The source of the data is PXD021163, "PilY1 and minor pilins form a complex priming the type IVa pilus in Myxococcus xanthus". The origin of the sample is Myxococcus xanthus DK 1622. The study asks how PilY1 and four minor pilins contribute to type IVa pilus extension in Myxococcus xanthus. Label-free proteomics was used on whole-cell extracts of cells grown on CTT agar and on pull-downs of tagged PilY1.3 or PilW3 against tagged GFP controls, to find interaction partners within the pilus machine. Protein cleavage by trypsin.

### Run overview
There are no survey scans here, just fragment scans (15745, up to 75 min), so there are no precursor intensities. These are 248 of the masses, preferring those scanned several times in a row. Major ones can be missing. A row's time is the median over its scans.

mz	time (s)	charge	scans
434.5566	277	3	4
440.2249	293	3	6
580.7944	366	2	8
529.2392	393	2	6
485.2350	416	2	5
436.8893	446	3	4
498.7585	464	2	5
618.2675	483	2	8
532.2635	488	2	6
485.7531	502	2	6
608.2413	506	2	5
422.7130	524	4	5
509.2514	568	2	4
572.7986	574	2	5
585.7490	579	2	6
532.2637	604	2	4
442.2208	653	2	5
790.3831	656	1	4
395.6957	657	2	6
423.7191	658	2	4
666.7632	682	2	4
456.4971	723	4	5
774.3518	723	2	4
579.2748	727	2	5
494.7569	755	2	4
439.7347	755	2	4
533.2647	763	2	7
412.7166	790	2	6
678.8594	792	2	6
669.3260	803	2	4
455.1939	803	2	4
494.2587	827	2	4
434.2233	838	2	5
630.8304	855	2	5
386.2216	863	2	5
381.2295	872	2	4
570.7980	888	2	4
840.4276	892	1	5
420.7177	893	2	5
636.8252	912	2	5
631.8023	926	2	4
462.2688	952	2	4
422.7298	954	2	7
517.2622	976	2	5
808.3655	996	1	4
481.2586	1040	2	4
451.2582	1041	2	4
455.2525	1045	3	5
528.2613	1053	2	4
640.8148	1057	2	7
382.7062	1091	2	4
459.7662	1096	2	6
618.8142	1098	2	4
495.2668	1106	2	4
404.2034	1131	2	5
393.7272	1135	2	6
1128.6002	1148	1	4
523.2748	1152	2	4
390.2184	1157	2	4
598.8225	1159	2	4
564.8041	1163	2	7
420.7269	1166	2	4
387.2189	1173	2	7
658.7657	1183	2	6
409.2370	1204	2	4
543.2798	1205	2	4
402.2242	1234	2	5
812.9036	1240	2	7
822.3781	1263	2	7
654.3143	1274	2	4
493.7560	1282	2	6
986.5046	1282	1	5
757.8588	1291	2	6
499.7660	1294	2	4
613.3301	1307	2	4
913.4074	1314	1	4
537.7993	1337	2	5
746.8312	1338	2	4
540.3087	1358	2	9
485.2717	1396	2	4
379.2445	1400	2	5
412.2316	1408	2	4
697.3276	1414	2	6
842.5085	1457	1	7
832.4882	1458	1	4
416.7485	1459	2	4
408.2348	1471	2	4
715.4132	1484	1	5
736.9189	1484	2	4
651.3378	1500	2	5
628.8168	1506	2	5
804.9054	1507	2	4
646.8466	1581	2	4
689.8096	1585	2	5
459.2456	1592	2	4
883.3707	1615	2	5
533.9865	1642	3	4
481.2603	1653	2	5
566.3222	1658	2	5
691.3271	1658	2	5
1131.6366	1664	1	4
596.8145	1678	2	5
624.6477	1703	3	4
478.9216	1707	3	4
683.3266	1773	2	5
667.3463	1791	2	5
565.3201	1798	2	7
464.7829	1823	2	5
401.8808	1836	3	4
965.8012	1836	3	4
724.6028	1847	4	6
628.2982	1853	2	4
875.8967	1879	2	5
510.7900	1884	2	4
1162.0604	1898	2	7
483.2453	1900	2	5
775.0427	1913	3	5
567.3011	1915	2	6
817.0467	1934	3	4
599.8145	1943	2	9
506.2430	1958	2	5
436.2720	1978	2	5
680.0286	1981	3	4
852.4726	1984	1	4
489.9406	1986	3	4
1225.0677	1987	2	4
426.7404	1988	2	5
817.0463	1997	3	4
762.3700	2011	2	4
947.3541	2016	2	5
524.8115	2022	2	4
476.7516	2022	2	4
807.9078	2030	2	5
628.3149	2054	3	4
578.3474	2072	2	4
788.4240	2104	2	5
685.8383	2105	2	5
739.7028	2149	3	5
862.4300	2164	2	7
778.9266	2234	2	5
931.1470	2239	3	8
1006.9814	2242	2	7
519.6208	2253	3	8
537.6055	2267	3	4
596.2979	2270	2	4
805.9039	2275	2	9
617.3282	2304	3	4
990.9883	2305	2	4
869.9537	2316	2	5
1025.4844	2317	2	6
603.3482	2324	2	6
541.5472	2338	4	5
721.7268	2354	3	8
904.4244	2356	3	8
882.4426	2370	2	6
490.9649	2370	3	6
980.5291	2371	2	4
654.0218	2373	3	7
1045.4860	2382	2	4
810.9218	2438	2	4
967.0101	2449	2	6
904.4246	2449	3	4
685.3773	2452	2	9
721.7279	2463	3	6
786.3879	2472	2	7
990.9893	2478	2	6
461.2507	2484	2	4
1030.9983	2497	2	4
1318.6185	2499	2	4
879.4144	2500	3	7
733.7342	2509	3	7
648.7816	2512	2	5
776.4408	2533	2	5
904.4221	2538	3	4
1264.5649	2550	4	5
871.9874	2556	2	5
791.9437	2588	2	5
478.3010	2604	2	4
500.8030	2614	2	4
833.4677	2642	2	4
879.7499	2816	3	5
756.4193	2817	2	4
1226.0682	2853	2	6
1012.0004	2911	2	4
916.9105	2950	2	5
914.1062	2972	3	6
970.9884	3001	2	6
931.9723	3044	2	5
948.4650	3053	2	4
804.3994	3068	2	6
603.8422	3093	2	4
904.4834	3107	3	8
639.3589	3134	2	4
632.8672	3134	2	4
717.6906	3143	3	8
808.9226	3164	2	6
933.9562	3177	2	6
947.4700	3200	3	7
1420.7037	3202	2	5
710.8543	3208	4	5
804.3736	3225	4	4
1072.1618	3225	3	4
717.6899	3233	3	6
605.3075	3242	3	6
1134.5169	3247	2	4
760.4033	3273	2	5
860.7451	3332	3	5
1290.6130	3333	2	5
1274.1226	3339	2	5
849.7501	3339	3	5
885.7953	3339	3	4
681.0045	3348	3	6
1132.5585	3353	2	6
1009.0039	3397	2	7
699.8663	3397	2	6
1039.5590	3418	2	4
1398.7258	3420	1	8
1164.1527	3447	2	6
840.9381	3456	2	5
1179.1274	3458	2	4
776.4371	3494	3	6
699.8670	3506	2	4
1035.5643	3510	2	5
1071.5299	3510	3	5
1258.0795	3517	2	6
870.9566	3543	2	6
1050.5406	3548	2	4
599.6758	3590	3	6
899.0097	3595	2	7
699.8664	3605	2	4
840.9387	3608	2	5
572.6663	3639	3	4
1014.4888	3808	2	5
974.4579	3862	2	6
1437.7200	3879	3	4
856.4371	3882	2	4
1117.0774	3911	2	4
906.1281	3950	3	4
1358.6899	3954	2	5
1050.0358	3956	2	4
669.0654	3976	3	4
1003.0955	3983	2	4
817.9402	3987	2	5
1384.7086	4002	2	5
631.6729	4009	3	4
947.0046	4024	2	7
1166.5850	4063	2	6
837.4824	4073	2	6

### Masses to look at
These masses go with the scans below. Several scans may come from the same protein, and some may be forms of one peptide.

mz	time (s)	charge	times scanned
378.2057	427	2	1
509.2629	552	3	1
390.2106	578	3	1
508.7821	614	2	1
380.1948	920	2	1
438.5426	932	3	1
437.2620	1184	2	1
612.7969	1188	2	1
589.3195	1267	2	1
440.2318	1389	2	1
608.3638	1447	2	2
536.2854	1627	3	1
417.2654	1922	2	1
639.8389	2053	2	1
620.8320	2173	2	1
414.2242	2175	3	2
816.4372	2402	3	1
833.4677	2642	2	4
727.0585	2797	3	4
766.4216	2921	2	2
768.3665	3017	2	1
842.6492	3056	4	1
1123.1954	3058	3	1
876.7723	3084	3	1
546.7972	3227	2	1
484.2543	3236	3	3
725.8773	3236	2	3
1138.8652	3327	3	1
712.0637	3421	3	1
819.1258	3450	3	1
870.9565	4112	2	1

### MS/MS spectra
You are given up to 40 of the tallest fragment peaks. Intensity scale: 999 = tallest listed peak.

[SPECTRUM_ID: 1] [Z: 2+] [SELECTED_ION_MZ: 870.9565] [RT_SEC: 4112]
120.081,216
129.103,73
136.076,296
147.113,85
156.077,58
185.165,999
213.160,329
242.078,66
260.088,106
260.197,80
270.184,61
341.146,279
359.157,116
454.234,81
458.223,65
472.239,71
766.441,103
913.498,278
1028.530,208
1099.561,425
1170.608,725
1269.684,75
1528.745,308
Likeliest peptide: VIDGSVAADFTYEIIK (99%)
Source protein: Dihydrolipoamide acetyltransferase component of pyruvate dehydrogenase complex (MXAN_4217, Q1D4N1)
Matched peaks: y1 147.11 | y2 260.20 | y6 766.44 | y7 913.50 | y8 1028.53 | y9 1099.56 | y10 1170.61 | y11 1269.68 | y14 1528.75 | b2 213.16 | b5 472.24 | y1-H2O 129.10 | b5-H2O 454.23 | a2 185.17 | internal DGS-H2O 242.08 | internal DGS 260.09 | internal DGSV 359.16 | imm. F 120.08 | imm. Y 136.08

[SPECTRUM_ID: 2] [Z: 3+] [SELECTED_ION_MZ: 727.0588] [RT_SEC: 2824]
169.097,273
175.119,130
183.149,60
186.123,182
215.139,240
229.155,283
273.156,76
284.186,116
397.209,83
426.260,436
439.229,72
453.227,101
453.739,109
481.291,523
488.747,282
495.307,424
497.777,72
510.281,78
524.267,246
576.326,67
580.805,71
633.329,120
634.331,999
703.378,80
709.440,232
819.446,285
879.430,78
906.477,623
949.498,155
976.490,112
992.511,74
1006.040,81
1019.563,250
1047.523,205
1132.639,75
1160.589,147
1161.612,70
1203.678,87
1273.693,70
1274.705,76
Likeliest peptide: APLDGHNSLAALISGKPGSAFR (99%)
Source protein: Cell surface protein (MXAN_4442, Q1D410)
Matched peaks: y1 175.12 | y6 634.33 | y8 819.45 | y9 906.48 | y9^2+ 453.74 | y10 1019.56 | y10^2+ 510.28 | y11 1132.64 | y12 1203.68 | y13 1274.71 | y19^2+ 949.50 | y20^2+ 1006.04 | y21^3+ 703.38 | b2 169.10 | b4 397.21 | b9^2+ 453.23 | b10 976.49 | b10^2+ 488.75 | b11 1047.52 | b11^2+ 524.27 | b12^2+ 580.81 | b13 1273.69 | internal GK 186.12 | internal SGK 273.16

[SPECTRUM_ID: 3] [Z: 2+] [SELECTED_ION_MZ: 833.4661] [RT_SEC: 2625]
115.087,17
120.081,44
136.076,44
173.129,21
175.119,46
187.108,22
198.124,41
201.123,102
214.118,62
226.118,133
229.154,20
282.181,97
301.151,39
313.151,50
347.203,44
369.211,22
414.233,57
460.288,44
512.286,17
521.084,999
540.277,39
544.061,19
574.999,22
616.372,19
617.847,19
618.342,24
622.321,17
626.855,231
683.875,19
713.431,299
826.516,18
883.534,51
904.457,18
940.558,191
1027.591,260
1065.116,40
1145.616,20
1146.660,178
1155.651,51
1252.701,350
Likeliest peptide: LSVNPQSGGLPGVLATR (90%)
Source protein: TonB-dependent transporter Oar (oar, P38370)
Matched peaks: y1 175.12 | y3 347.20 | y4 460.29 | y6 616.37 | y7 713.43 | y8 826.52 | y9 883.53 | y10 940.56 | y11 1027.59 | y12 1155.65 | y13 1252.70 | y13^2+ 626.86 | y14^2+ 683.88 | b2 201.12 | b4 414.23 | y13-H2O^2+ 617.85 | y13-NH3^2+ 618.34 | b3-H2O 282.18 | b6-NH3 622.32 | a2 173.13 | internal SV 187.11 | internal PQ-CO 198.12 | internal VN 214.12 | internal PQ 226.12 | internal SVN 301.15 | internal PQS 313.15 | internal PQSGGL 540.28

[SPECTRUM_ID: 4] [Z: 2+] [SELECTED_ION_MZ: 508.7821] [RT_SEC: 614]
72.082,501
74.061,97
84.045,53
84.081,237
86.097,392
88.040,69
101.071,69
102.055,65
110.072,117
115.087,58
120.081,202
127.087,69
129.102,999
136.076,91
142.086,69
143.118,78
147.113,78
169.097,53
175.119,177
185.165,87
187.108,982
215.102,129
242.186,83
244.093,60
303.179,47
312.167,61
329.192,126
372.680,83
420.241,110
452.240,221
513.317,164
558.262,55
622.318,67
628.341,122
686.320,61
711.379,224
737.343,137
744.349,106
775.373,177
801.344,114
Likeliest peptide: IKM(ox)DALPGR (80%); alternatively LKM(ox)DALPGR (15%)
These differ only by I and L, which have the same mass.
Source protein: cytochrome-c oxidase (coxB, Q1CZF2)
Matched peaks, assuming the first: y1 175.12 | y3 329.19 | y5 513.32 | y6 628.34 | y7 775.37 | y8^2+ 452.24 | b2 242.19 | y3-NH3 312.17 | y7-CH4SO 711.38 | y8-CH4SO^2+ 420.24 | b5-NH3 558.26 | imm. K-NH3 84.08 | imm. L/I 86.10 | imm. D 88.04

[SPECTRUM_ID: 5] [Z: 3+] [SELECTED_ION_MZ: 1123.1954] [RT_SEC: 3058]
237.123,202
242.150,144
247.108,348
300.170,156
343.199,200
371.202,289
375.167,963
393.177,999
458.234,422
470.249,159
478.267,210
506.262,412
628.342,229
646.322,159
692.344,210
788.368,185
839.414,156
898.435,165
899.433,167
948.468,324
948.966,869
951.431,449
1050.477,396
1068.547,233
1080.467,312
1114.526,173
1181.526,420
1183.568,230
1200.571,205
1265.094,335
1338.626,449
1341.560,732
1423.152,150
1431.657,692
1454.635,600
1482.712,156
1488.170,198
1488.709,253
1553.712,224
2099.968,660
Likeliest peptide: YTQIWFEATKPGTYQVLC(cam)TEYC(cam)GLSHSK (99%)
Source protein: cytochrome-c oxidase (coxB, Q1CZF2)
Matched peaks: y3 371.20 | y4 458.23 | y6 628.34 | y7 788.37 | y8 951.43 | y9 1080.47 | y10 1181.53 | y11 1341.56 | y12 1454.64 | y13 1553.71 | y18 2099.97 | y18^2+ 1050.48 | y19^2+ 1114.53 | y21^2+ 1200.57 | y22^2+ 1265.09 | y23^2+ 1338.63 | y24^2+ 1431.66 | b3 393.18 | b4 506.26 | b5 692.34 | b6 839.41 | y24-NH3^2+ 1423.15 | b2-H2O 247.11 | b3-H2O 375.17 | b15-NH3^2+ 899.43 | b16-H2O^2+ 948.47 | b16-NH3^2+ 948.97 | a2 237.12 | a4 478.27 | internal QI 242.15 | internal IW 300.17 | internal TQI 343.20 | internal PGTYQV 646.32

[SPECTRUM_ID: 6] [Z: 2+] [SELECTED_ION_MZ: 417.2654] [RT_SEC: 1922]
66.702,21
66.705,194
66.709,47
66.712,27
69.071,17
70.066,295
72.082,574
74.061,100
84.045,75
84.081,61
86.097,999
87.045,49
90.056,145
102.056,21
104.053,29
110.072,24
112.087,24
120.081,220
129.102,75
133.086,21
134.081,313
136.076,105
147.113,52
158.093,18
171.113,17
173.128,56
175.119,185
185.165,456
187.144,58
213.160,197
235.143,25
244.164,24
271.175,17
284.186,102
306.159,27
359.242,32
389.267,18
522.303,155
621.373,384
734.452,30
Likeliest peptide: VIVYALR (99%)
Source protein: Membrane protein (mchD, Q1D515)
Matched peaks: y1 175.12 | y3 359.24 | y4 522.30 | y5 621.37 | y6 734.45 | b2 213.16 | y1-NH3 158.09 | y2-NH3 271.18 | a2 185.17 | imm. V 72.08 | imm. L/I 86.10 | imm. R-NH3 112.09 | imm. Y 136.08

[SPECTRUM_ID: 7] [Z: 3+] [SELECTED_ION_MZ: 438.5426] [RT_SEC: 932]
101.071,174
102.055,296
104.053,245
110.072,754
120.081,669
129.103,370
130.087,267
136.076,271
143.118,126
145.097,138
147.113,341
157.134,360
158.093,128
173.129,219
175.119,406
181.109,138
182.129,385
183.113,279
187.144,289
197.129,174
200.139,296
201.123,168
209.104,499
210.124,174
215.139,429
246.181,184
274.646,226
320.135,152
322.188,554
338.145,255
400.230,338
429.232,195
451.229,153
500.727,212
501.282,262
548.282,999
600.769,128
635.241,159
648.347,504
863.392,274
Likeliest peptide: LEAHAEDPEFR (99%)
Source protein: Alpha-1,4 glucan phosphorylase (glgP, Q1D055)
Matched peaks: y1 175.12 | y2 322.19 | y4 548.28 | y4^2+ 274.65 | y8^2+ 500.73 | y10^2+ 600.77 | b4 451.23 | b8 863.39 | y1-NH3 158.09 | a2 215.14 | internal AH-CO 181.11 | internal AH 209.10 | internal EAH-H2O 320.14 | internal EAH 338.15 | imm. E 102.06 | imm. H 110.07 | imm. F 120.08

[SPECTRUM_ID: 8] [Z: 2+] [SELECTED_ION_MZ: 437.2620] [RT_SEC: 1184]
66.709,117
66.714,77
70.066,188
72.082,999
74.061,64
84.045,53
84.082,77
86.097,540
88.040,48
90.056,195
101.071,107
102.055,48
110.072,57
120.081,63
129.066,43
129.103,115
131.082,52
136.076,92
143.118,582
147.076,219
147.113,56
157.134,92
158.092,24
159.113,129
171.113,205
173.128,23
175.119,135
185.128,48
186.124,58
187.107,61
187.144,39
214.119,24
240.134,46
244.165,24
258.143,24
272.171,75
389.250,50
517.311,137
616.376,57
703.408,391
Likeliest peptide: AVSVQLTR (99%)
Source protein: Non-ribosomal peptide synthase (MXAN_4595, Q1D3L0)
Matched peaks: y1 175.12 | y3 389.25 | y4 517.31 | y5 616.38 | y6 703.41 | b2 171.11 | b3 258.14 | y1-NH3 158.09 | b3-H2O 240.13 | a2 143.12 | internal VS-CO 159.11 | internal VS 187.11 | imm. V 72.08 | imm. T 74.06 | imm. Q-NH3 84.05 | imm. L/I 86.10 | imm. Q 101.07

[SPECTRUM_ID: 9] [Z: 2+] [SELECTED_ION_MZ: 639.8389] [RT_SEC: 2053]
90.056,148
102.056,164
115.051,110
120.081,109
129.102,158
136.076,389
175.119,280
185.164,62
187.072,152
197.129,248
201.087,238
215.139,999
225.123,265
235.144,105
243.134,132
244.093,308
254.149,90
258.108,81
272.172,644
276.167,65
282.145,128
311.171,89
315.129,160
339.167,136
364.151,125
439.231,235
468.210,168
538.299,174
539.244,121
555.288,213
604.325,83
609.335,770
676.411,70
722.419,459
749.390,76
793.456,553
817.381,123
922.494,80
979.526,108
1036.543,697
Likeliest peptide: ELGGEAIAVYTR (99%)
Source protein: 6-phosphofructokinase (pfkB, Q1D9T1)
Matched peaks: y1 175.12 | y2 276.17 | y3 439.23 | y4 538.30 | y5 609.34 | y6 722.42 | y7 793.46 | y8 922.49 | y9 979.53 | y10 1036.54 | b2 243.13 | b2-H2O 225.12 | b3-H2O 282.15 | b4-H2O 339.17 | b5-H2O 468.21 | b6-H2O 539.24 | a1 102.06 | a2 215.14 | internal GG 115.05 | internal GE 187.07 | internal EA 201.09 | internal GGE 244.09 | internal GEA 258.11 | internal GGEA 315.13 | imm. Y 136.08

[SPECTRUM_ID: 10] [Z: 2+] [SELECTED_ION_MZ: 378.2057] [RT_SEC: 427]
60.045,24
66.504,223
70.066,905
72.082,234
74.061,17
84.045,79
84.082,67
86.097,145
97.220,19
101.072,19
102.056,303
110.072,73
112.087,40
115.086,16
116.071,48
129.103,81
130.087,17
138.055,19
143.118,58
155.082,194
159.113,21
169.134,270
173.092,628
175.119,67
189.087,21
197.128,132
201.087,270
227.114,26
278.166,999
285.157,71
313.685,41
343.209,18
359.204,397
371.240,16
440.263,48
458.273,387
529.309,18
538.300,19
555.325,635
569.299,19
Likeliest peptide: AEPVSRP (90%)
Source protein: 6-phosphofructokinase (pfkB, Q1D9T1)
Matched peaks: y1 116.07 | y3 359.20 | y4 458.27 | y5 555.33 | y5^2+ 278.17 | b2 201.09 | y4-H2O 440.26 | y5-NH3 538.30 | a2 173.09 | internal PV-CO 169.13 | internal PV 197.13 | internal VSR 343.21 | imm. S 60.05 | imm. P 70.07 | imm. V 72.08 | imm. E-H2O 84.05 | imm. E 102.06 | imm. R-NH3 112.09

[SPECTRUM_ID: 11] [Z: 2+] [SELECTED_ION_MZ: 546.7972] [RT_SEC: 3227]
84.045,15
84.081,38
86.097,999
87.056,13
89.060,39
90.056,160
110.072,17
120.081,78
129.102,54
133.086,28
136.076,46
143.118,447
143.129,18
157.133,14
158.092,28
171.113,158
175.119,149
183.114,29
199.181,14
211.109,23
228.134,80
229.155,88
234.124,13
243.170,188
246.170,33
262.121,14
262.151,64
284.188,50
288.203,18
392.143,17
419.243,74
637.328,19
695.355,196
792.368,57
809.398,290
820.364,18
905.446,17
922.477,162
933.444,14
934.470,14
Likeliest peptide: GIINFEMLR (99%)
Source protein: Phosphate transporter family protein (MXAN_2280, Q1DA22)
Matched peaks: y1 175.12 | y2 288.20 | y3 419.24 | y5 695.36 | y6 809.40 | y7 922.48 | b2 171.11 | y1-NH3 158.09 | y6-NH3 792.37 | a2 143.12 | internal IN 228.13 | internal NF-CO 234.12 | internal NF 262.12 | imm. E-H2O 84.05 | imm. L/I 86.10 | imm. N 87.06 | imm. F 120.08

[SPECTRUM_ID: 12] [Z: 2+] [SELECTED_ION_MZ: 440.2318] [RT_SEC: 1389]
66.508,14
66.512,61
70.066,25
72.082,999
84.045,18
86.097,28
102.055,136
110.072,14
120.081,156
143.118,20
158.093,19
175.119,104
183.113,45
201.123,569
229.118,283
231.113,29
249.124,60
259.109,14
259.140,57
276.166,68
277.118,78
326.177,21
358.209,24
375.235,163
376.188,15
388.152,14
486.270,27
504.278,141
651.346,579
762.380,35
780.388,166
Likeliest peptide: VEFEVTR (99%)
Source protein: Cold-shock protein CspE (cspE, Q1CZK1)
Matched peaks: y1 175.12 | y2 276.17 | y3 375.24 | y4 504.28 | y5 651.35 | y5^2+ 326.18 | y6 780.39 | b2 229.12 | b3 376.19 | y1-NH3 158.09 | y2-NH3 259.14 | y3-NH3 358.21 | y4-H2O 486.27 | y6-H2O 762.38 | a2 201.12 | internal EF-CO 249.12 | internal EF-H2O 259.11 | internal EF 277.12 | imm. V 72.08 | imm. E-H2O 84.05 | imm. E 102.06 | imm. F 120.08

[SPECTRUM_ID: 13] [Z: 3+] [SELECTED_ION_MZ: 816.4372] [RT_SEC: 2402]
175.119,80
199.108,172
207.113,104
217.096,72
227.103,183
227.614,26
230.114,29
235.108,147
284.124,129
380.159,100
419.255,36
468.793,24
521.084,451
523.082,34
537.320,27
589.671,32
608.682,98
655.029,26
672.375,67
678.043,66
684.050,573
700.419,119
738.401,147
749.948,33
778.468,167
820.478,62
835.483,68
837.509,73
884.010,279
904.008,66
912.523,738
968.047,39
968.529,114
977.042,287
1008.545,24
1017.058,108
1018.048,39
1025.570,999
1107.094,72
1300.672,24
Likeliest peptide: FSYPEGPNGVNVLHVPVNRPVR (99%)
Source protein: cytochrome-c oxidase (coxB, Q1CZF2)
Matched peaks: y1 175.12 | y7 837.51 | y7^2+ 419.26 | y8^2+ 468.79 | y9^2+ 537.32 | y12^2+ 700.42 | y13^2+ 749.95 | y14^2+ 778.47 | y15^2+ 835.48 | y16^2+ 884.01 | y17^2+ 912.52 | y18^2+ 977.04 | y19^2+ 1025.57 | y19^3+ 684.05 | y20^2+ 1107.09 | y20^3+ 738.40 | b2 235.11 | y7-NH3 820.48 | y17-NH3^2+ 904.01 | y18-H2O^2+ 968.05 | y18-NH3^2+ 968.53 | y19-NH3^2+ 1017.06 | b2-H2O 217.10 | b3-H2O 380.16 | a2 207.11 | internal PE-CO 199.11 | internal PE 227.10 | internal PEG 284.12

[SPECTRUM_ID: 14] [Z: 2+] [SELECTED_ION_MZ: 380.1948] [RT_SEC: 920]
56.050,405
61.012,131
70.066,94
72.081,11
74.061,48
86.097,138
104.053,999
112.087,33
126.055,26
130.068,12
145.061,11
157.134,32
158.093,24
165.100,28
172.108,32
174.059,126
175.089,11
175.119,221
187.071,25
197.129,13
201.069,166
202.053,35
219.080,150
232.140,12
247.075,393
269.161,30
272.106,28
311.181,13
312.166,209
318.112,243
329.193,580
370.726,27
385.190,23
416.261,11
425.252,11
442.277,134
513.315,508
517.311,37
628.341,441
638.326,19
Likeliest peptide: MDALPGR (99%)
Source protein: cytochrome-c oxidase (coxB, Q1CZF2)
Matched peaks: y1 175.12 | y2 232.14 | y3 329.19 | y4 442.28 | y5 513.32 | y6 628.34 | b2 247.08 | b3 318.11 | y1-NH3 158.09 | y3-H2O 311.18 | y3-NH3 312.17 | y4-NH3 425.25 | a2 219.08 | internal DA 187.07 | imm. P 70.07 | imm. L/I 86.10 | imm. M 104.05 | imm. R-NH3 112.09

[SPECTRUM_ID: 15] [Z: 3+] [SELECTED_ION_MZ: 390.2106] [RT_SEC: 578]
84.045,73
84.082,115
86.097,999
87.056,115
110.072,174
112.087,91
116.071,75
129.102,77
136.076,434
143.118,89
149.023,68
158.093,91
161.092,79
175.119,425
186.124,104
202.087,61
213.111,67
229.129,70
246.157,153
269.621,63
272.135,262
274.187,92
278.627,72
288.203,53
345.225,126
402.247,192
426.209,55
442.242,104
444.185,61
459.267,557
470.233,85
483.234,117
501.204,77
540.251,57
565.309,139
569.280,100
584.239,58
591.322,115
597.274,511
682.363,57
Likeliest peptide: RDPGGGGINVAR (99%)
Source protein: 6-phosphofructokinase (pfkB, Q1D9T1)
Matched peaks: y1 175.12 | y2 246.16 | y3 345.23 | y4 459.27 | b2 272.14 | b4 426.21 | b5 483.23 | b6 540.25 | b7 597.27 | y1-NH3 158.09 | y2-NH3 229.13 | y4-NH3 442.24 | a7 569.28 | imm. L/I 86.10 | imm. N 87.06 | imm. R-NH3 112.09

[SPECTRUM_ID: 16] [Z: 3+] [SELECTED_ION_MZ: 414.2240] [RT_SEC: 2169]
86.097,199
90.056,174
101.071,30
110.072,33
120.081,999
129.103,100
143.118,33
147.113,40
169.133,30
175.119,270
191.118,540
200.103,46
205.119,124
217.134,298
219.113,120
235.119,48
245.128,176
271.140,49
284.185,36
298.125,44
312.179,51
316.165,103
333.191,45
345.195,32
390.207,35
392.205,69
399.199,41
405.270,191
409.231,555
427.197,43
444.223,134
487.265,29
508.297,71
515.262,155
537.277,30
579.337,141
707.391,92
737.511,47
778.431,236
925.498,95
Likeliest peptide: AFPFAQAVPHR (99%)
Source protein: DAGKc domain-containing protein (MXAN_7193, Q1CWB7)
Matched peaks: y1 175.12 | y2 312.18 | y3 409.23 | y3^2+ 205.12 | y4 508.30 | y5 579.34 | y6 707.39 | y7 778.43 | y8 925.50 | b2 219.11 | b3 316.17 | y3-NH3 392.21 | a2 191.12 | internal AQ 200.10 | internal FP-CO 217.13 | internal PH 235.12 | internal FP 245.13 | internal AQA 271.14 | internal PFAQ 444.22 | internal PFAQA 515.26 | imm. Q 101.07 | imm. H 110.07 | imm. F 120.08

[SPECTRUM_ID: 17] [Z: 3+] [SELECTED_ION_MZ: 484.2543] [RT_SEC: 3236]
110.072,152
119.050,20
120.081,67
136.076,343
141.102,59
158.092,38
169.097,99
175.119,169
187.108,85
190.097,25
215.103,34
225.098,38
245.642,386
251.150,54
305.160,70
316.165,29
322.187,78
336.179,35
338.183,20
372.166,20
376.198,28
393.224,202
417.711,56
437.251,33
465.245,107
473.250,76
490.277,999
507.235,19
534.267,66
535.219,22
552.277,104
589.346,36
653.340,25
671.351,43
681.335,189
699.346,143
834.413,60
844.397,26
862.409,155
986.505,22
Likeliest peptide: DVLHSFYVPAFR (80%); alternatively DVIHSFYVPAFR (15%)
These differ only by I and L, which have the same mass.
Source protein: cytochrome-c oxidase (coxB, Q1CZF2)
Matched peaks, assuming the first: y1 175.12 | y2 322.19 | y3 393.22 | y4 490.28 | y4^2+ 245.64 | y5 589.35 | y8 986.51 | b2 215.10 | b4 465.25 | b5 552.28 | b6 699.35 | b7 862.41 | y1-NH3 158.09 | y2-NH3 305.16 | y3-NH3 376.20 | y4-NH3 473.25 | b5-H2O 534.27 | b6-H2O 681.34 | b7-H2O 844.40 | a2 187.11 | a4 437.25 | a6 671.35 | a7 834.41 | internal PA-CO 141.10 | internal PA 169.10 | internal HS 225.10 | internal LH 251.15 | internal PAF 316.17 | internal LHS 338.18 | internal HSF 372.17 | imm. H 110.07 | imm. F 120.08 | imm. Y 136.08

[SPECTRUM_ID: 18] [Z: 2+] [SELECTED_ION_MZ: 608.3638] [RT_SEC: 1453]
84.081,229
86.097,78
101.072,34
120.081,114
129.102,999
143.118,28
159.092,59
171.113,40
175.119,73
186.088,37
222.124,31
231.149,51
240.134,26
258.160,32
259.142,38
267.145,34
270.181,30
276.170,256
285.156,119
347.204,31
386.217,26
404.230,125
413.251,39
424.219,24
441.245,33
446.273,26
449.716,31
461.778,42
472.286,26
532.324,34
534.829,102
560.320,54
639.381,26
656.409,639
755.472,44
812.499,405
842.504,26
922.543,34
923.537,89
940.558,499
Likeliest peptide: FKQGVPLVATR (99%)
Source protein: Cell surface protein (MXAN_4442, Q1D410)
Matched peaks: y1 175.12 | y3 347.20 | y4 446.27 | y6 656.41 | y7 755.47 | y8 812.50 | y10^2+ 534.83 | b2 276.17 | b3 404.23 | b5 560.32 | b9 940.56 | y6-NH3 639.38 | b2-H2O 258.16 | b2-NH3 259.14 | b3-H2O 386.22 | b9-H2O 922.54 | b9-NH3 923.54 | b9-H2O^2+ 461.78 | a5 532.32 | internal VA-CO 143.12 | internal VA 171.11 | internal QG 186.09 | internal QGV 285.16 | internal KQGV 413.25 | imm. K-NH3 84.08 | imm. L/I 86.10 | imm. Q 101.07 | imm. F 120.08

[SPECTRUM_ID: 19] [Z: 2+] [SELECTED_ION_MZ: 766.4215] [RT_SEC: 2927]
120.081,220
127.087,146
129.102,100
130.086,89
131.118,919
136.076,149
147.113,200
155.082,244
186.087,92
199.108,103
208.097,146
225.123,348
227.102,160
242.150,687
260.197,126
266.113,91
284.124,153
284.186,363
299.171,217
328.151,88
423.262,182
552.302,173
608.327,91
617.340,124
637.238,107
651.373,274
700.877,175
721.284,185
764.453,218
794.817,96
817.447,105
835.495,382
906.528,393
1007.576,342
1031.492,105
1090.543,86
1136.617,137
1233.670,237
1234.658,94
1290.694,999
Likeliest peptide: LQGPETAAIVEYIK (99%)
Source protein: cytochrome-c oxidase (coxB, Q1CZF2)
Matched peaks: y1 147.11 | y2 260.20 | y3 423.26 | y4 552.30 | y5 651.37 | y6 764.45 | y7 835.50 | y8 906.53 | y9 1007.58 | y10 1136.62 | y11 1233.67 | y11^2+ 617.34 | y12 1290.69 | b2 242.15 | b3 299.17 | y1-H2O 129.10 | y1-NH3 130.09 | y13-H2O^2+ 700.88 | b2-NH3 225.12 | internal GP-CO 127.09 | internal GP 155.08 | internal QG 186.09 | internal PE-CO 199.11 | internal PE 227.10 | internal GPE-H2O 266.11 | internal GPE 284.12 | internal PET 328.15 | imm. Y 136.08

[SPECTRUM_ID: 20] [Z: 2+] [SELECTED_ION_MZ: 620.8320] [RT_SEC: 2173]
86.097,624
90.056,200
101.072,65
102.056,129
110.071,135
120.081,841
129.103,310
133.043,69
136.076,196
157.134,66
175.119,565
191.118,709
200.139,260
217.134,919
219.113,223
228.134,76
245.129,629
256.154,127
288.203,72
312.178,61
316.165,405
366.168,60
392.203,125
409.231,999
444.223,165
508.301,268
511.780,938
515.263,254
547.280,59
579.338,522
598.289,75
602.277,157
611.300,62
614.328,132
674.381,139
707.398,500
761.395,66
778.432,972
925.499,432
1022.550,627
The same neutral mass as scan 16, in a different charge state and at about the same time. Recurring here: that scan's y1, y2, y3, y4, y5, y6, y7 and y8.
Likeliest peptide: AFPFAQAVPHR (99%)
Source protein: DAGKc domain-containing protein (MXAN_7193, Q1CWB7)
Matched peaks: y1 175.12 | y2 312.18 | y3 409.23 | y4 508.30 | y5 579.34 | y6 707.40 | y7 778.43 | y8 925.50 | y9 1022.55 | y9^2+ 511.78 | b2 219.11 | b3 316.17 | y3-NH3 392.20 | a2 191.12 | internal FP-CO 217.13 | internal FP 245.13 | internal PFAQ 444.22 | internal PFAQA 515.26 | internal PFAQAV 614.33 | imm. Q 101.07 | imm. H 110.07 | imm. F 120.08

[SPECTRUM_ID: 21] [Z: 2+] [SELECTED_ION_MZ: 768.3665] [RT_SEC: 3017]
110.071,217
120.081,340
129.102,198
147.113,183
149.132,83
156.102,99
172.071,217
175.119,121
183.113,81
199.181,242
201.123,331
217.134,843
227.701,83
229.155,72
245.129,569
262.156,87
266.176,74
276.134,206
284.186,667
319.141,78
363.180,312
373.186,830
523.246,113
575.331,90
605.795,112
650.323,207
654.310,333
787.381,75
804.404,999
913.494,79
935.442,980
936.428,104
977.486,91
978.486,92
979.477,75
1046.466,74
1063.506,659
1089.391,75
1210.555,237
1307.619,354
Likeliest peptide: EVPFQMGGDVIGMR (90%)
Source protein: DAGKc domain-containing protein (MXAN_7193, Q1CWB7)
Matched peaks: y1 175.12 | y3 363.18 | y5 575.33 | y8 804.40 | y9 935.44 | y10 1063.51 | y11 1210.56 | y11^2+ 605.80 | y12 1307.62 | y12^2+ 654.31 | y8-NH3 787.38 | y10-NH3 1046.47 | y10-H2O^2+ 523.25 | a2 201.12 | internal PF-CO 217.13 | internal PF 245.13 | internal FQ 276.13 | internal PFQ 373.19 | imm. F 120.08

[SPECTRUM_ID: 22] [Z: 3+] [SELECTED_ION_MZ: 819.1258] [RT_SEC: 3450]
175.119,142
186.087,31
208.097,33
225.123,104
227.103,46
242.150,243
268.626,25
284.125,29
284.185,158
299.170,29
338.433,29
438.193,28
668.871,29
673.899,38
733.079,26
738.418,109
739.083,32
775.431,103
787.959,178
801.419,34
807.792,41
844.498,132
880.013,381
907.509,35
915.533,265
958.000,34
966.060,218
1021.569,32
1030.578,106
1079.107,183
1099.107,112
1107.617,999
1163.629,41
Against scan 19, this peptide measures about 923.53 Da heavier. Recurring here: scan 19's b2 and b3. Shifted by that mass, divided by the ion's charge: scan 19's y11^2+ to 1079.11 (y19^2+ here).
Likeliest peptide: LQGPETAAIVEYIKSLRTPNVR (99%)
Source protein: cytochrome-c oxidase (coxB, Q1CZF2)
Matched peaks: y1 175.12 | y11^2+ 673.90 | y12^2+ 738.42 | y13^2+ 787.96 | y14^2+ 844.50 | y15^2+ 880.01 | y16^2+ 915.53 | y17^2+ 966.06 | y18^2+ 1030.58 | y19^2+ 1079.11 | y20^2+ 1107.62 | b2 242.15 | b3 299.17 | y18-H2O^2+ 1021.57 | y20-NH3^2+ 1099.11 | b2-NH3 225.12 | internal QG 186.09 | internal PE 227.10 | internal GPE 284.13

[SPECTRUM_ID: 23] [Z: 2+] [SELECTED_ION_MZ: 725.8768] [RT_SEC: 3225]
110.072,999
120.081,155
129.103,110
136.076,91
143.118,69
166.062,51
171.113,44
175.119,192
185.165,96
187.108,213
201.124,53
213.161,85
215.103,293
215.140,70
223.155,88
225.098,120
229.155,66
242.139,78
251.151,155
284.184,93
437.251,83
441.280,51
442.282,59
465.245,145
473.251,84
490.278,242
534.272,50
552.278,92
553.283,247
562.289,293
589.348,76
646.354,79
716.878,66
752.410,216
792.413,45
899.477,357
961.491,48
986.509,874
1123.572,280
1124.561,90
Likeliest peptide: DVLHSFYVPAFR (80%); alternatively DVIHSFYVPAFR (15%)
These differ only by I and L, which have the same mass.
Source protein: cytochrome-c oxidase (coxB, Q1CZF2)
Matched peaks, assuming the first: y1 175.12 | y4 490.28 | y5 589.35 | y6 752.41 | y7 899.48 | y8 986.51 | y9 1123.57 | y9^2+ 562.29 | b2 215.10 | b4 465.25 | b5 552.28 | y4-NH3 473.25 | y9-H2O^2+ 553.28 | b5-H2O 534.27 | a2 187.11 | a4 437.25 | precursor-H2O^2+ 716.88 | internal VL-CO 185.17 | internal VL 213.16 | internal LH-CO 223.16 | internal HS 225.10 | internal LH 251.15 | imm. H 110.07 | imm. F 120.08 | imm. Y 136.08

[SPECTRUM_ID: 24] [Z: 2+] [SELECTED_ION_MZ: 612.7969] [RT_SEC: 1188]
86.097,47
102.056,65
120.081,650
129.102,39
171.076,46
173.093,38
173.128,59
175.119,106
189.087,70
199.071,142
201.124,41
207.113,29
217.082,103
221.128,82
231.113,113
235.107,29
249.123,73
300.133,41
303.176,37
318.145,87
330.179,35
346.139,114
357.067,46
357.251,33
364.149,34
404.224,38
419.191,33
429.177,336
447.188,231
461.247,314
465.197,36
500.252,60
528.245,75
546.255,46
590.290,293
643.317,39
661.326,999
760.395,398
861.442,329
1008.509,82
Likeliest peptide: ESFTVAEGTGAR (99%)
Source protein: 6-phosphofructokinase (pfkB, Q1D9T1)
Matched peaks: y1 175.12 | y3 303.18 | y4 404.22 | y5 461.25 | y6 590.29 | y7 661.33 | y8 760.40 | y9 861.44 | y10 1008.51 | b2 217.08 | b3 364.15 | b4 465.20 | y7-H2O 643.32 | b2-H2O 199.07 | b3-H2O 346.14 | b4-H2O 447.19 | b5-H2O 546.26 | a1 102.06 | a2 189.09 | internal TV-CO 173.13 | internal TV 201.12 | internal SF-CO 207.11 | internal FT-CO 221.13 | internal FT-H2O 231.11 | internal SF 235.11 | internal FT 249.12 | imm. F 120.08

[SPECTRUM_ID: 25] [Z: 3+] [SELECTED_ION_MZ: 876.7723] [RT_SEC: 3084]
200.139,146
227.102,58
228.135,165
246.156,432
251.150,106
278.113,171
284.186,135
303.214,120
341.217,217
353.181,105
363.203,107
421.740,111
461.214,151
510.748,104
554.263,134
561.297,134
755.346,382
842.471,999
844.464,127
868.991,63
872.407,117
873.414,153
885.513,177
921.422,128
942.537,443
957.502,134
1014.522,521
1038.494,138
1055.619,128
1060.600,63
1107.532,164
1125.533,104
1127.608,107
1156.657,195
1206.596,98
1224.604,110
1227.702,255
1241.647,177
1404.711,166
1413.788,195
Likeliest peptide: HLFGEGNPSVSVYNLGDPALTVDAR (99%)
Source protein: DAGKc domain-containing protein (MXAN_7193, Q1CWB7)
Matched peaks: y2 246.16 | y5 561.30 | y8 842.47 | y8^2+ 421.74 | y9 957.50 | y10 1014.52 | y11 1127.61 | y12 1241.65 | y13 1404.71 | b2 251.15 | b7 755.35 | b10 1038.49 | b11 1125.53 | b12 1224.60 | b9-H2O 921.42 | b9-H2O^2+ 461.21 | b10-H2O^2+ 510.75 | b11-H2O^2+ 554.26 | b12-H2O 1206.60 | internal NL-CO 200.14 | internal NL 228.14 | internal YN 278.11

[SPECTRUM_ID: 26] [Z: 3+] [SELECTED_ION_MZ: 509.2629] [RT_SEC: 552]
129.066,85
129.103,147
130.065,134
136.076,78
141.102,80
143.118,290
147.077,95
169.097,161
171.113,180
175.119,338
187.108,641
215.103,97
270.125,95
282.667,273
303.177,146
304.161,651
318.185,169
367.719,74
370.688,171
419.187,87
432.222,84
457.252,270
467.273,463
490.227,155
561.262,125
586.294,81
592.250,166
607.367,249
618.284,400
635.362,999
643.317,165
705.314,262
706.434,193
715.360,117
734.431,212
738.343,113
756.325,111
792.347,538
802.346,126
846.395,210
Likeliest peptide: ARPAAPAVSSGAADER (99%)
Source protein: Dihydrolipoamide acetyltransferase component of pyruvate dehydrogenase complex (MXAN_4217, Q1D4N1)
Matched peaks: y1 175.12 | y2 304.16 | y3 419.19 | y4 490.23 | y5 561.26 | y6 618.28 | y7 705.31 | y8 792.35 | b5 467.27 | b6^2+ 282.67 | b7 635.36 | b7^2+ 318.19 | b8 734.43 | b8^2+ 367.72 | a7 607.37 | a8 706.43 | internal GA 129.07 | internal PA-CO 141.10 | internal AV-CO 143.12 | internal PA 169.10 | internal AV 171.11 | internal VS 187.11

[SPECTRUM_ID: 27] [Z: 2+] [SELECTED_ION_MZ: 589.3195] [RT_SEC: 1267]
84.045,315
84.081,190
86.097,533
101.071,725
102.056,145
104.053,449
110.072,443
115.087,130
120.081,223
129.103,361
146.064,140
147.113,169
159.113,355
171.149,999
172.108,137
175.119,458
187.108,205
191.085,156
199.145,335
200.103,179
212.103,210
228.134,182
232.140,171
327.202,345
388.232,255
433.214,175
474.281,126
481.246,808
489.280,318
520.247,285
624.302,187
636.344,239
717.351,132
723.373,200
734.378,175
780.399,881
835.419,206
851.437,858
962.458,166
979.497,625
Likeliest peptide: VVQAGSFTAAAR (99%)
Source protein: Transcriptional regulator, LysR family (MXAN_4356, Q1D494)
Matched peaks: y1 175.12 | y4 388.23 | y5 489.28 | y6 636.34 | y7 723.37 | y8 780.40 | y9 851.44 | y10 979.50 | b2 199.15 | b3 327.20 | y10-NH3 962.46 | y10-H2O^2+ 481.25 | a2 171.15 | internal QA-CO 172.11 | internal QA 200.10 | internal VQ 228.13 | imm. Q-NH3 84.05 | imm. Q 101.07 | imm. F 120.08

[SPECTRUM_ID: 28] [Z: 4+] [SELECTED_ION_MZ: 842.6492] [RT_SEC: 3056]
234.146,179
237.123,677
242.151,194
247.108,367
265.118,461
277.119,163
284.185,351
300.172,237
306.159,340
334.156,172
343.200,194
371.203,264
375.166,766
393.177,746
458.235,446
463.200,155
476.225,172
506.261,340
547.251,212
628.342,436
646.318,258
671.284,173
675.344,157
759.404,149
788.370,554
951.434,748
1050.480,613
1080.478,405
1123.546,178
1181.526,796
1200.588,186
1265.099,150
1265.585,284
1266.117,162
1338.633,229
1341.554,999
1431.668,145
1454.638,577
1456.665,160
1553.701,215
Same neutral mass as scan 5, at another charge and at about the same time. Recurring here: that scan's y10, y11, y12, y13, y18^2+, y22^2+, y23^2+ and y24^2+.
Likeliest peptide: YTQIWFEATKPGTYQVLC(cam)TEYC(cam)GLSHSK (99%)
Source protein: cytochrome-c oxidase (coxB, Q1CZF2)
Matched peaks: y2 234.15 | y3 371.20 | y4 458.24 | y6 628.34 | y7 788.37 | y8 951.43 | y8^2+ 476.23 | y9 1080.48 | y10 1181.53 | y11 1341.55 | y11^2+ 671.28 | y12 1454.64 | y13 1553.70 | y18^2+ 1050.48 | y22^2+ 1265.10 | y23^2+ 1338.63 | y24^2+ 1431.67 | b2 265.12 | b3 393.18 | b4 506.26 | y6-NH3^2+ 306.16 | b2-H2O 247.11 | b3-H2O 375.17 | a2 237.12 | internal QI 242.15 | internal FE 277.12 | internal IW 300.17 | internal WF 334.16 | internal TQI 343.20 | internal WFE 463.20 | internal PGTYQ 547.25 | internal PGTYQV 646.32

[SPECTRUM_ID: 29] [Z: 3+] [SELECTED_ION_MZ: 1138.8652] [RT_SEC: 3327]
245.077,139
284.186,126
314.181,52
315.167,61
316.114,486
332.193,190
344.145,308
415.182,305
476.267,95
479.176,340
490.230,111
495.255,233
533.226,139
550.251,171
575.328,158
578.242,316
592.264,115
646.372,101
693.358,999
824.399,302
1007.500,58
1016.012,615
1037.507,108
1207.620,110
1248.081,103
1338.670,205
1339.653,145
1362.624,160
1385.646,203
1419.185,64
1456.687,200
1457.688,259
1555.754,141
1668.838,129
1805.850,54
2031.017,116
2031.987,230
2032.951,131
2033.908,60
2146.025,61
Likeliest peptide: VDEAYITQSMMDPGAHLVAGYQNVMPTYQGK (99%)
Source protein: cytochrome-c oxidase (coxB, Q1CZF2)
Matched peaks: y3 332.19 | y4 495.26 | y6 693.36 | y7 824.40 | y9 1037.51 | y12 1385.65 | y13 1456.69 | y14 1555.75 | y15 1668.84 | y19 2031.02 | y19^2+ 1016.01 | y20 2146.03 | y23^2+ 1248.08 | y25^2+ 1362.62 | y26^2+ 1419.19 | b3 344.15 | b4 415.18 | b5 578.24 | y3-H2O 314.18 | y3-NH3 315.17 | y19-NH3^2+ 1007.50 | a5 550.25 | internal DE 245.08 | internal DEA 316.11 | internal DEAY 479.18 | internal PTYQ 490.23 | internal PGAHLV 575.33 | y13 M+1 1457.69

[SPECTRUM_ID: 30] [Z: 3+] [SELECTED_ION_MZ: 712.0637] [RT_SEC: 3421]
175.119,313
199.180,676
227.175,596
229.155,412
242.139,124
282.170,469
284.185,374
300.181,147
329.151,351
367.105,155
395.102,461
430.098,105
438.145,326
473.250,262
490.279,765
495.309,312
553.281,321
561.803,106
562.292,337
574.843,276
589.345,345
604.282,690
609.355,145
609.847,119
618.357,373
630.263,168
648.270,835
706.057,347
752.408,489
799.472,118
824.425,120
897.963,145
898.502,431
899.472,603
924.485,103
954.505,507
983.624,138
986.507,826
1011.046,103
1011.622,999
Likeliest peptide: LLITSRDVLHSFYVPAFR (80%); alternatively LLLTSRDVIHSFYVPAFR (15%)
These differ only by I and L, which have the same mass.
Source protein: cytochrome-c oxidase (coxB, Q1CZF2)
Matched peaks, assuming the first: y1 175.12 | y4 490.28 | y5 589.35 | y6 752.41 | y7 899.47 | y8 986.51 | y9^2+ 562.29 | y15^2+ 897.96 | y16^2+ 954.51 | y17^2+ 1011.05 | b2 227.18 | b7 799.47 | b9 1011.62 | b10^2+ 574.84 | b11^2+ 618.36 | y4-NH3 473.25 | y9-H2O^2+ 553.28 | b11-H2O^2+ 609.36 | b11-NH3^2+ 609.85 | b16-NH3^2+ 898.50 | a2 199.18 | a9 983.62 | precursor-H2O^3+ 706.06

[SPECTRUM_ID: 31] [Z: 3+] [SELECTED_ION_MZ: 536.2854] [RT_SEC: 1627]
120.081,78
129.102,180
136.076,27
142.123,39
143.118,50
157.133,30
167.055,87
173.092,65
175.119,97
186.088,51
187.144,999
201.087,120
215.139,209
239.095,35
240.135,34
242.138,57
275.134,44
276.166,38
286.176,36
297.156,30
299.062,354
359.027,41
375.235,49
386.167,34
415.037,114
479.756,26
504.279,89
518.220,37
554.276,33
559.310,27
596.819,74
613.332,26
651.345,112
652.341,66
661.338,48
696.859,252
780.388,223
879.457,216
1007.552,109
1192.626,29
Against scan 12, the neutral mass is about 727.39 Da heavier. The peaks in common include that scan's y1, y2, y3, y4, y5 and y6.
Likeliest peptide: TLAEGQKVEFEVTR (99%)
Source protein: Cold-shock protein CspE (cspE, Q1CZK1)
Matched peaks: y1 175.12 | y2 276.17 | y3 375.24 | y4 504.28 | y5 651.35 | y6 780.39 | y7 879.46 | y8 1007.55 | y10 1192.63 | y10^2+ 596.82 | y11^2+ 661.34 | y12^2+ 696.86 | b2 215.14 | b3 286.18 | y11-H2O^2+ 652.34 | a2 187.14 | internal AE-CO 173.09 | internal GQ 186.09 | internal AE 201.09 | internal AEGQ 386.17 | imm. F 120.08

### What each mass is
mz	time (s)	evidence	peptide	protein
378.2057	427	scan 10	AEPVSRP	pfkB
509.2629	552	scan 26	ARPAAPAVSSGAADER	Dihydrolipoamide acetyltransferase component of pyruvate dehydrogenase complex (Q1D4N1)
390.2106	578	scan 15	RDPGGGGINVAR	pfkB
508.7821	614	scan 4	IKM(ox)DALPGR (I or L uncertain)	coxB
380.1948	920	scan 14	MDALPGR	coxB
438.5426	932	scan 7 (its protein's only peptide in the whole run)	LEAHAEDPEFR	glgP (rests on one peptide)
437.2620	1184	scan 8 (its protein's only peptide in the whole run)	AVSVQLTR	Non-ribosomal peptide synthase (Q1D3L0) (rests on one peptide)
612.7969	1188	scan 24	ESFTVAEGTGAR	pfkB
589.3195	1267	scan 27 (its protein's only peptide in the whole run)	VVQAGSFTAAAR	Transcriptional regulator, LysR family (Q1D494) (rests on one peptide)
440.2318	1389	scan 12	VEFEVTR	cspE
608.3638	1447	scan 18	FKQGVPLVATR	Cell surface protein (Q1D410)
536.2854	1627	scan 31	TLAEGQKVEFEVTR	cspE
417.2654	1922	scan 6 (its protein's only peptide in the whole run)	VIVYALR	mchD (rests on one peptide)
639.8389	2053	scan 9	ELGGEAIAVYTR	pfkB
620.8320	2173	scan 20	AFPFAQAVPHR	DAGKc domain-containing protein (Q1CWB7)
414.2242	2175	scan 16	AFPFAQAVPHR	DAGKc domain-containing protein (Q1CWB7)
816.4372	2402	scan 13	FSYPEGPNGVNVLHVPVNRPVR	coxB
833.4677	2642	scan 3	LSVNPQSGGLPGVLATR	oar
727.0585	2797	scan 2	APLDGHNSLAALISGKPGSAFR	Cell surface protein (Q1D410)
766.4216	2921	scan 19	LQGPETAAIVEYIK	coxB
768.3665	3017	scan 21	EVPFQMGGDVIGMR	DAGKc domain-containing protein (Q1CWB7)
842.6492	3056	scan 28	YTQIWFEATKPGTYQVLC(cam)TEYC(cam)GLSHSK	coxB
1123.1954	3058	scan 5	YTQIWFEATKPGTYQVLC(cam)TEYC(cam)GLSHSK	coxB
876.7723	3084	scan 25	HLFGEGNPSVSVYNLGDPALTVDAR	DAGKc domain-containing protein (Q1CWB7)
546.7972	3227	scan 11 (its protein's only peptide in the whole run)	GIINFEMLR	Phosphate transporter family protein (Q1DA22) (rests on one peptide)
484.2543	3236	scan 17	DVLHSFYVPAFR (I or L uncertain)	coxB
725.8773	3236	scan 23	DVLHSFYVPAFR (I or L uncertain)	coxB
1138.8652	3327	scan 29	VDEAYITQSMMDPGAHLVAGYQNVMPTYQGK	coxB
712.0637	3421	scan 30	LLITSRDVLHSFYVPAFR (I or L uncertain)	coxB
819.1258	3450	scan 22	LQGPETAAIVEYIKSLRTPNVR	coxB
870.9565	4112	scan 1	VIDGSVAADFTYEIIK	Dihydrolipoamide acetyltransferase component of pyruvate dehydrogenase complex (Q1D4N1)

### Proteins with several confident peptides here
- Scans 1 and 26: 2 peptides of Dihydrolipoamide acetyltransferase component of pyruvate dehydrogenase complex (MXAN_4217, Q1D4N1). These scans cover residues 170-185 and 388-403 of its 416 residues.
- Scans 2 and 18: 2 peptides of Cell surface protein (MXAN_4442, Q1D410). These scans cover residues 472-504 of its 598 residues.
- Scans 4, 5, 13, 14, 17, 19, 22, 23, 28, 29 and 30: 9 peptides of cytochrome-c oxidase (coxB, Q1CZF2). These scans cover residues 116-192 and 283-335 of its 348 residues.
- Scans 9, 10, 15 and 24: 4 peptides of 6-phosphofructokinase (pfkB, Q1D9T1). These scans cover residues 35-46, 50-61, 91-102 and 309-315 of its 315 residues.
- Scans 12 and 31: 2 peptides of Cold-shock protein CspE (cspE, Q1CZK1). These scans cover residues 41-54 of its 68 residues.
- Scans 16, 20, 21 and 25: 3 peptides of DAGKc domain-containing protein (MXAN_7193, Q1CWB7). These scans cover residues 187-211, 248-258 and 303-316 of its 342 residues.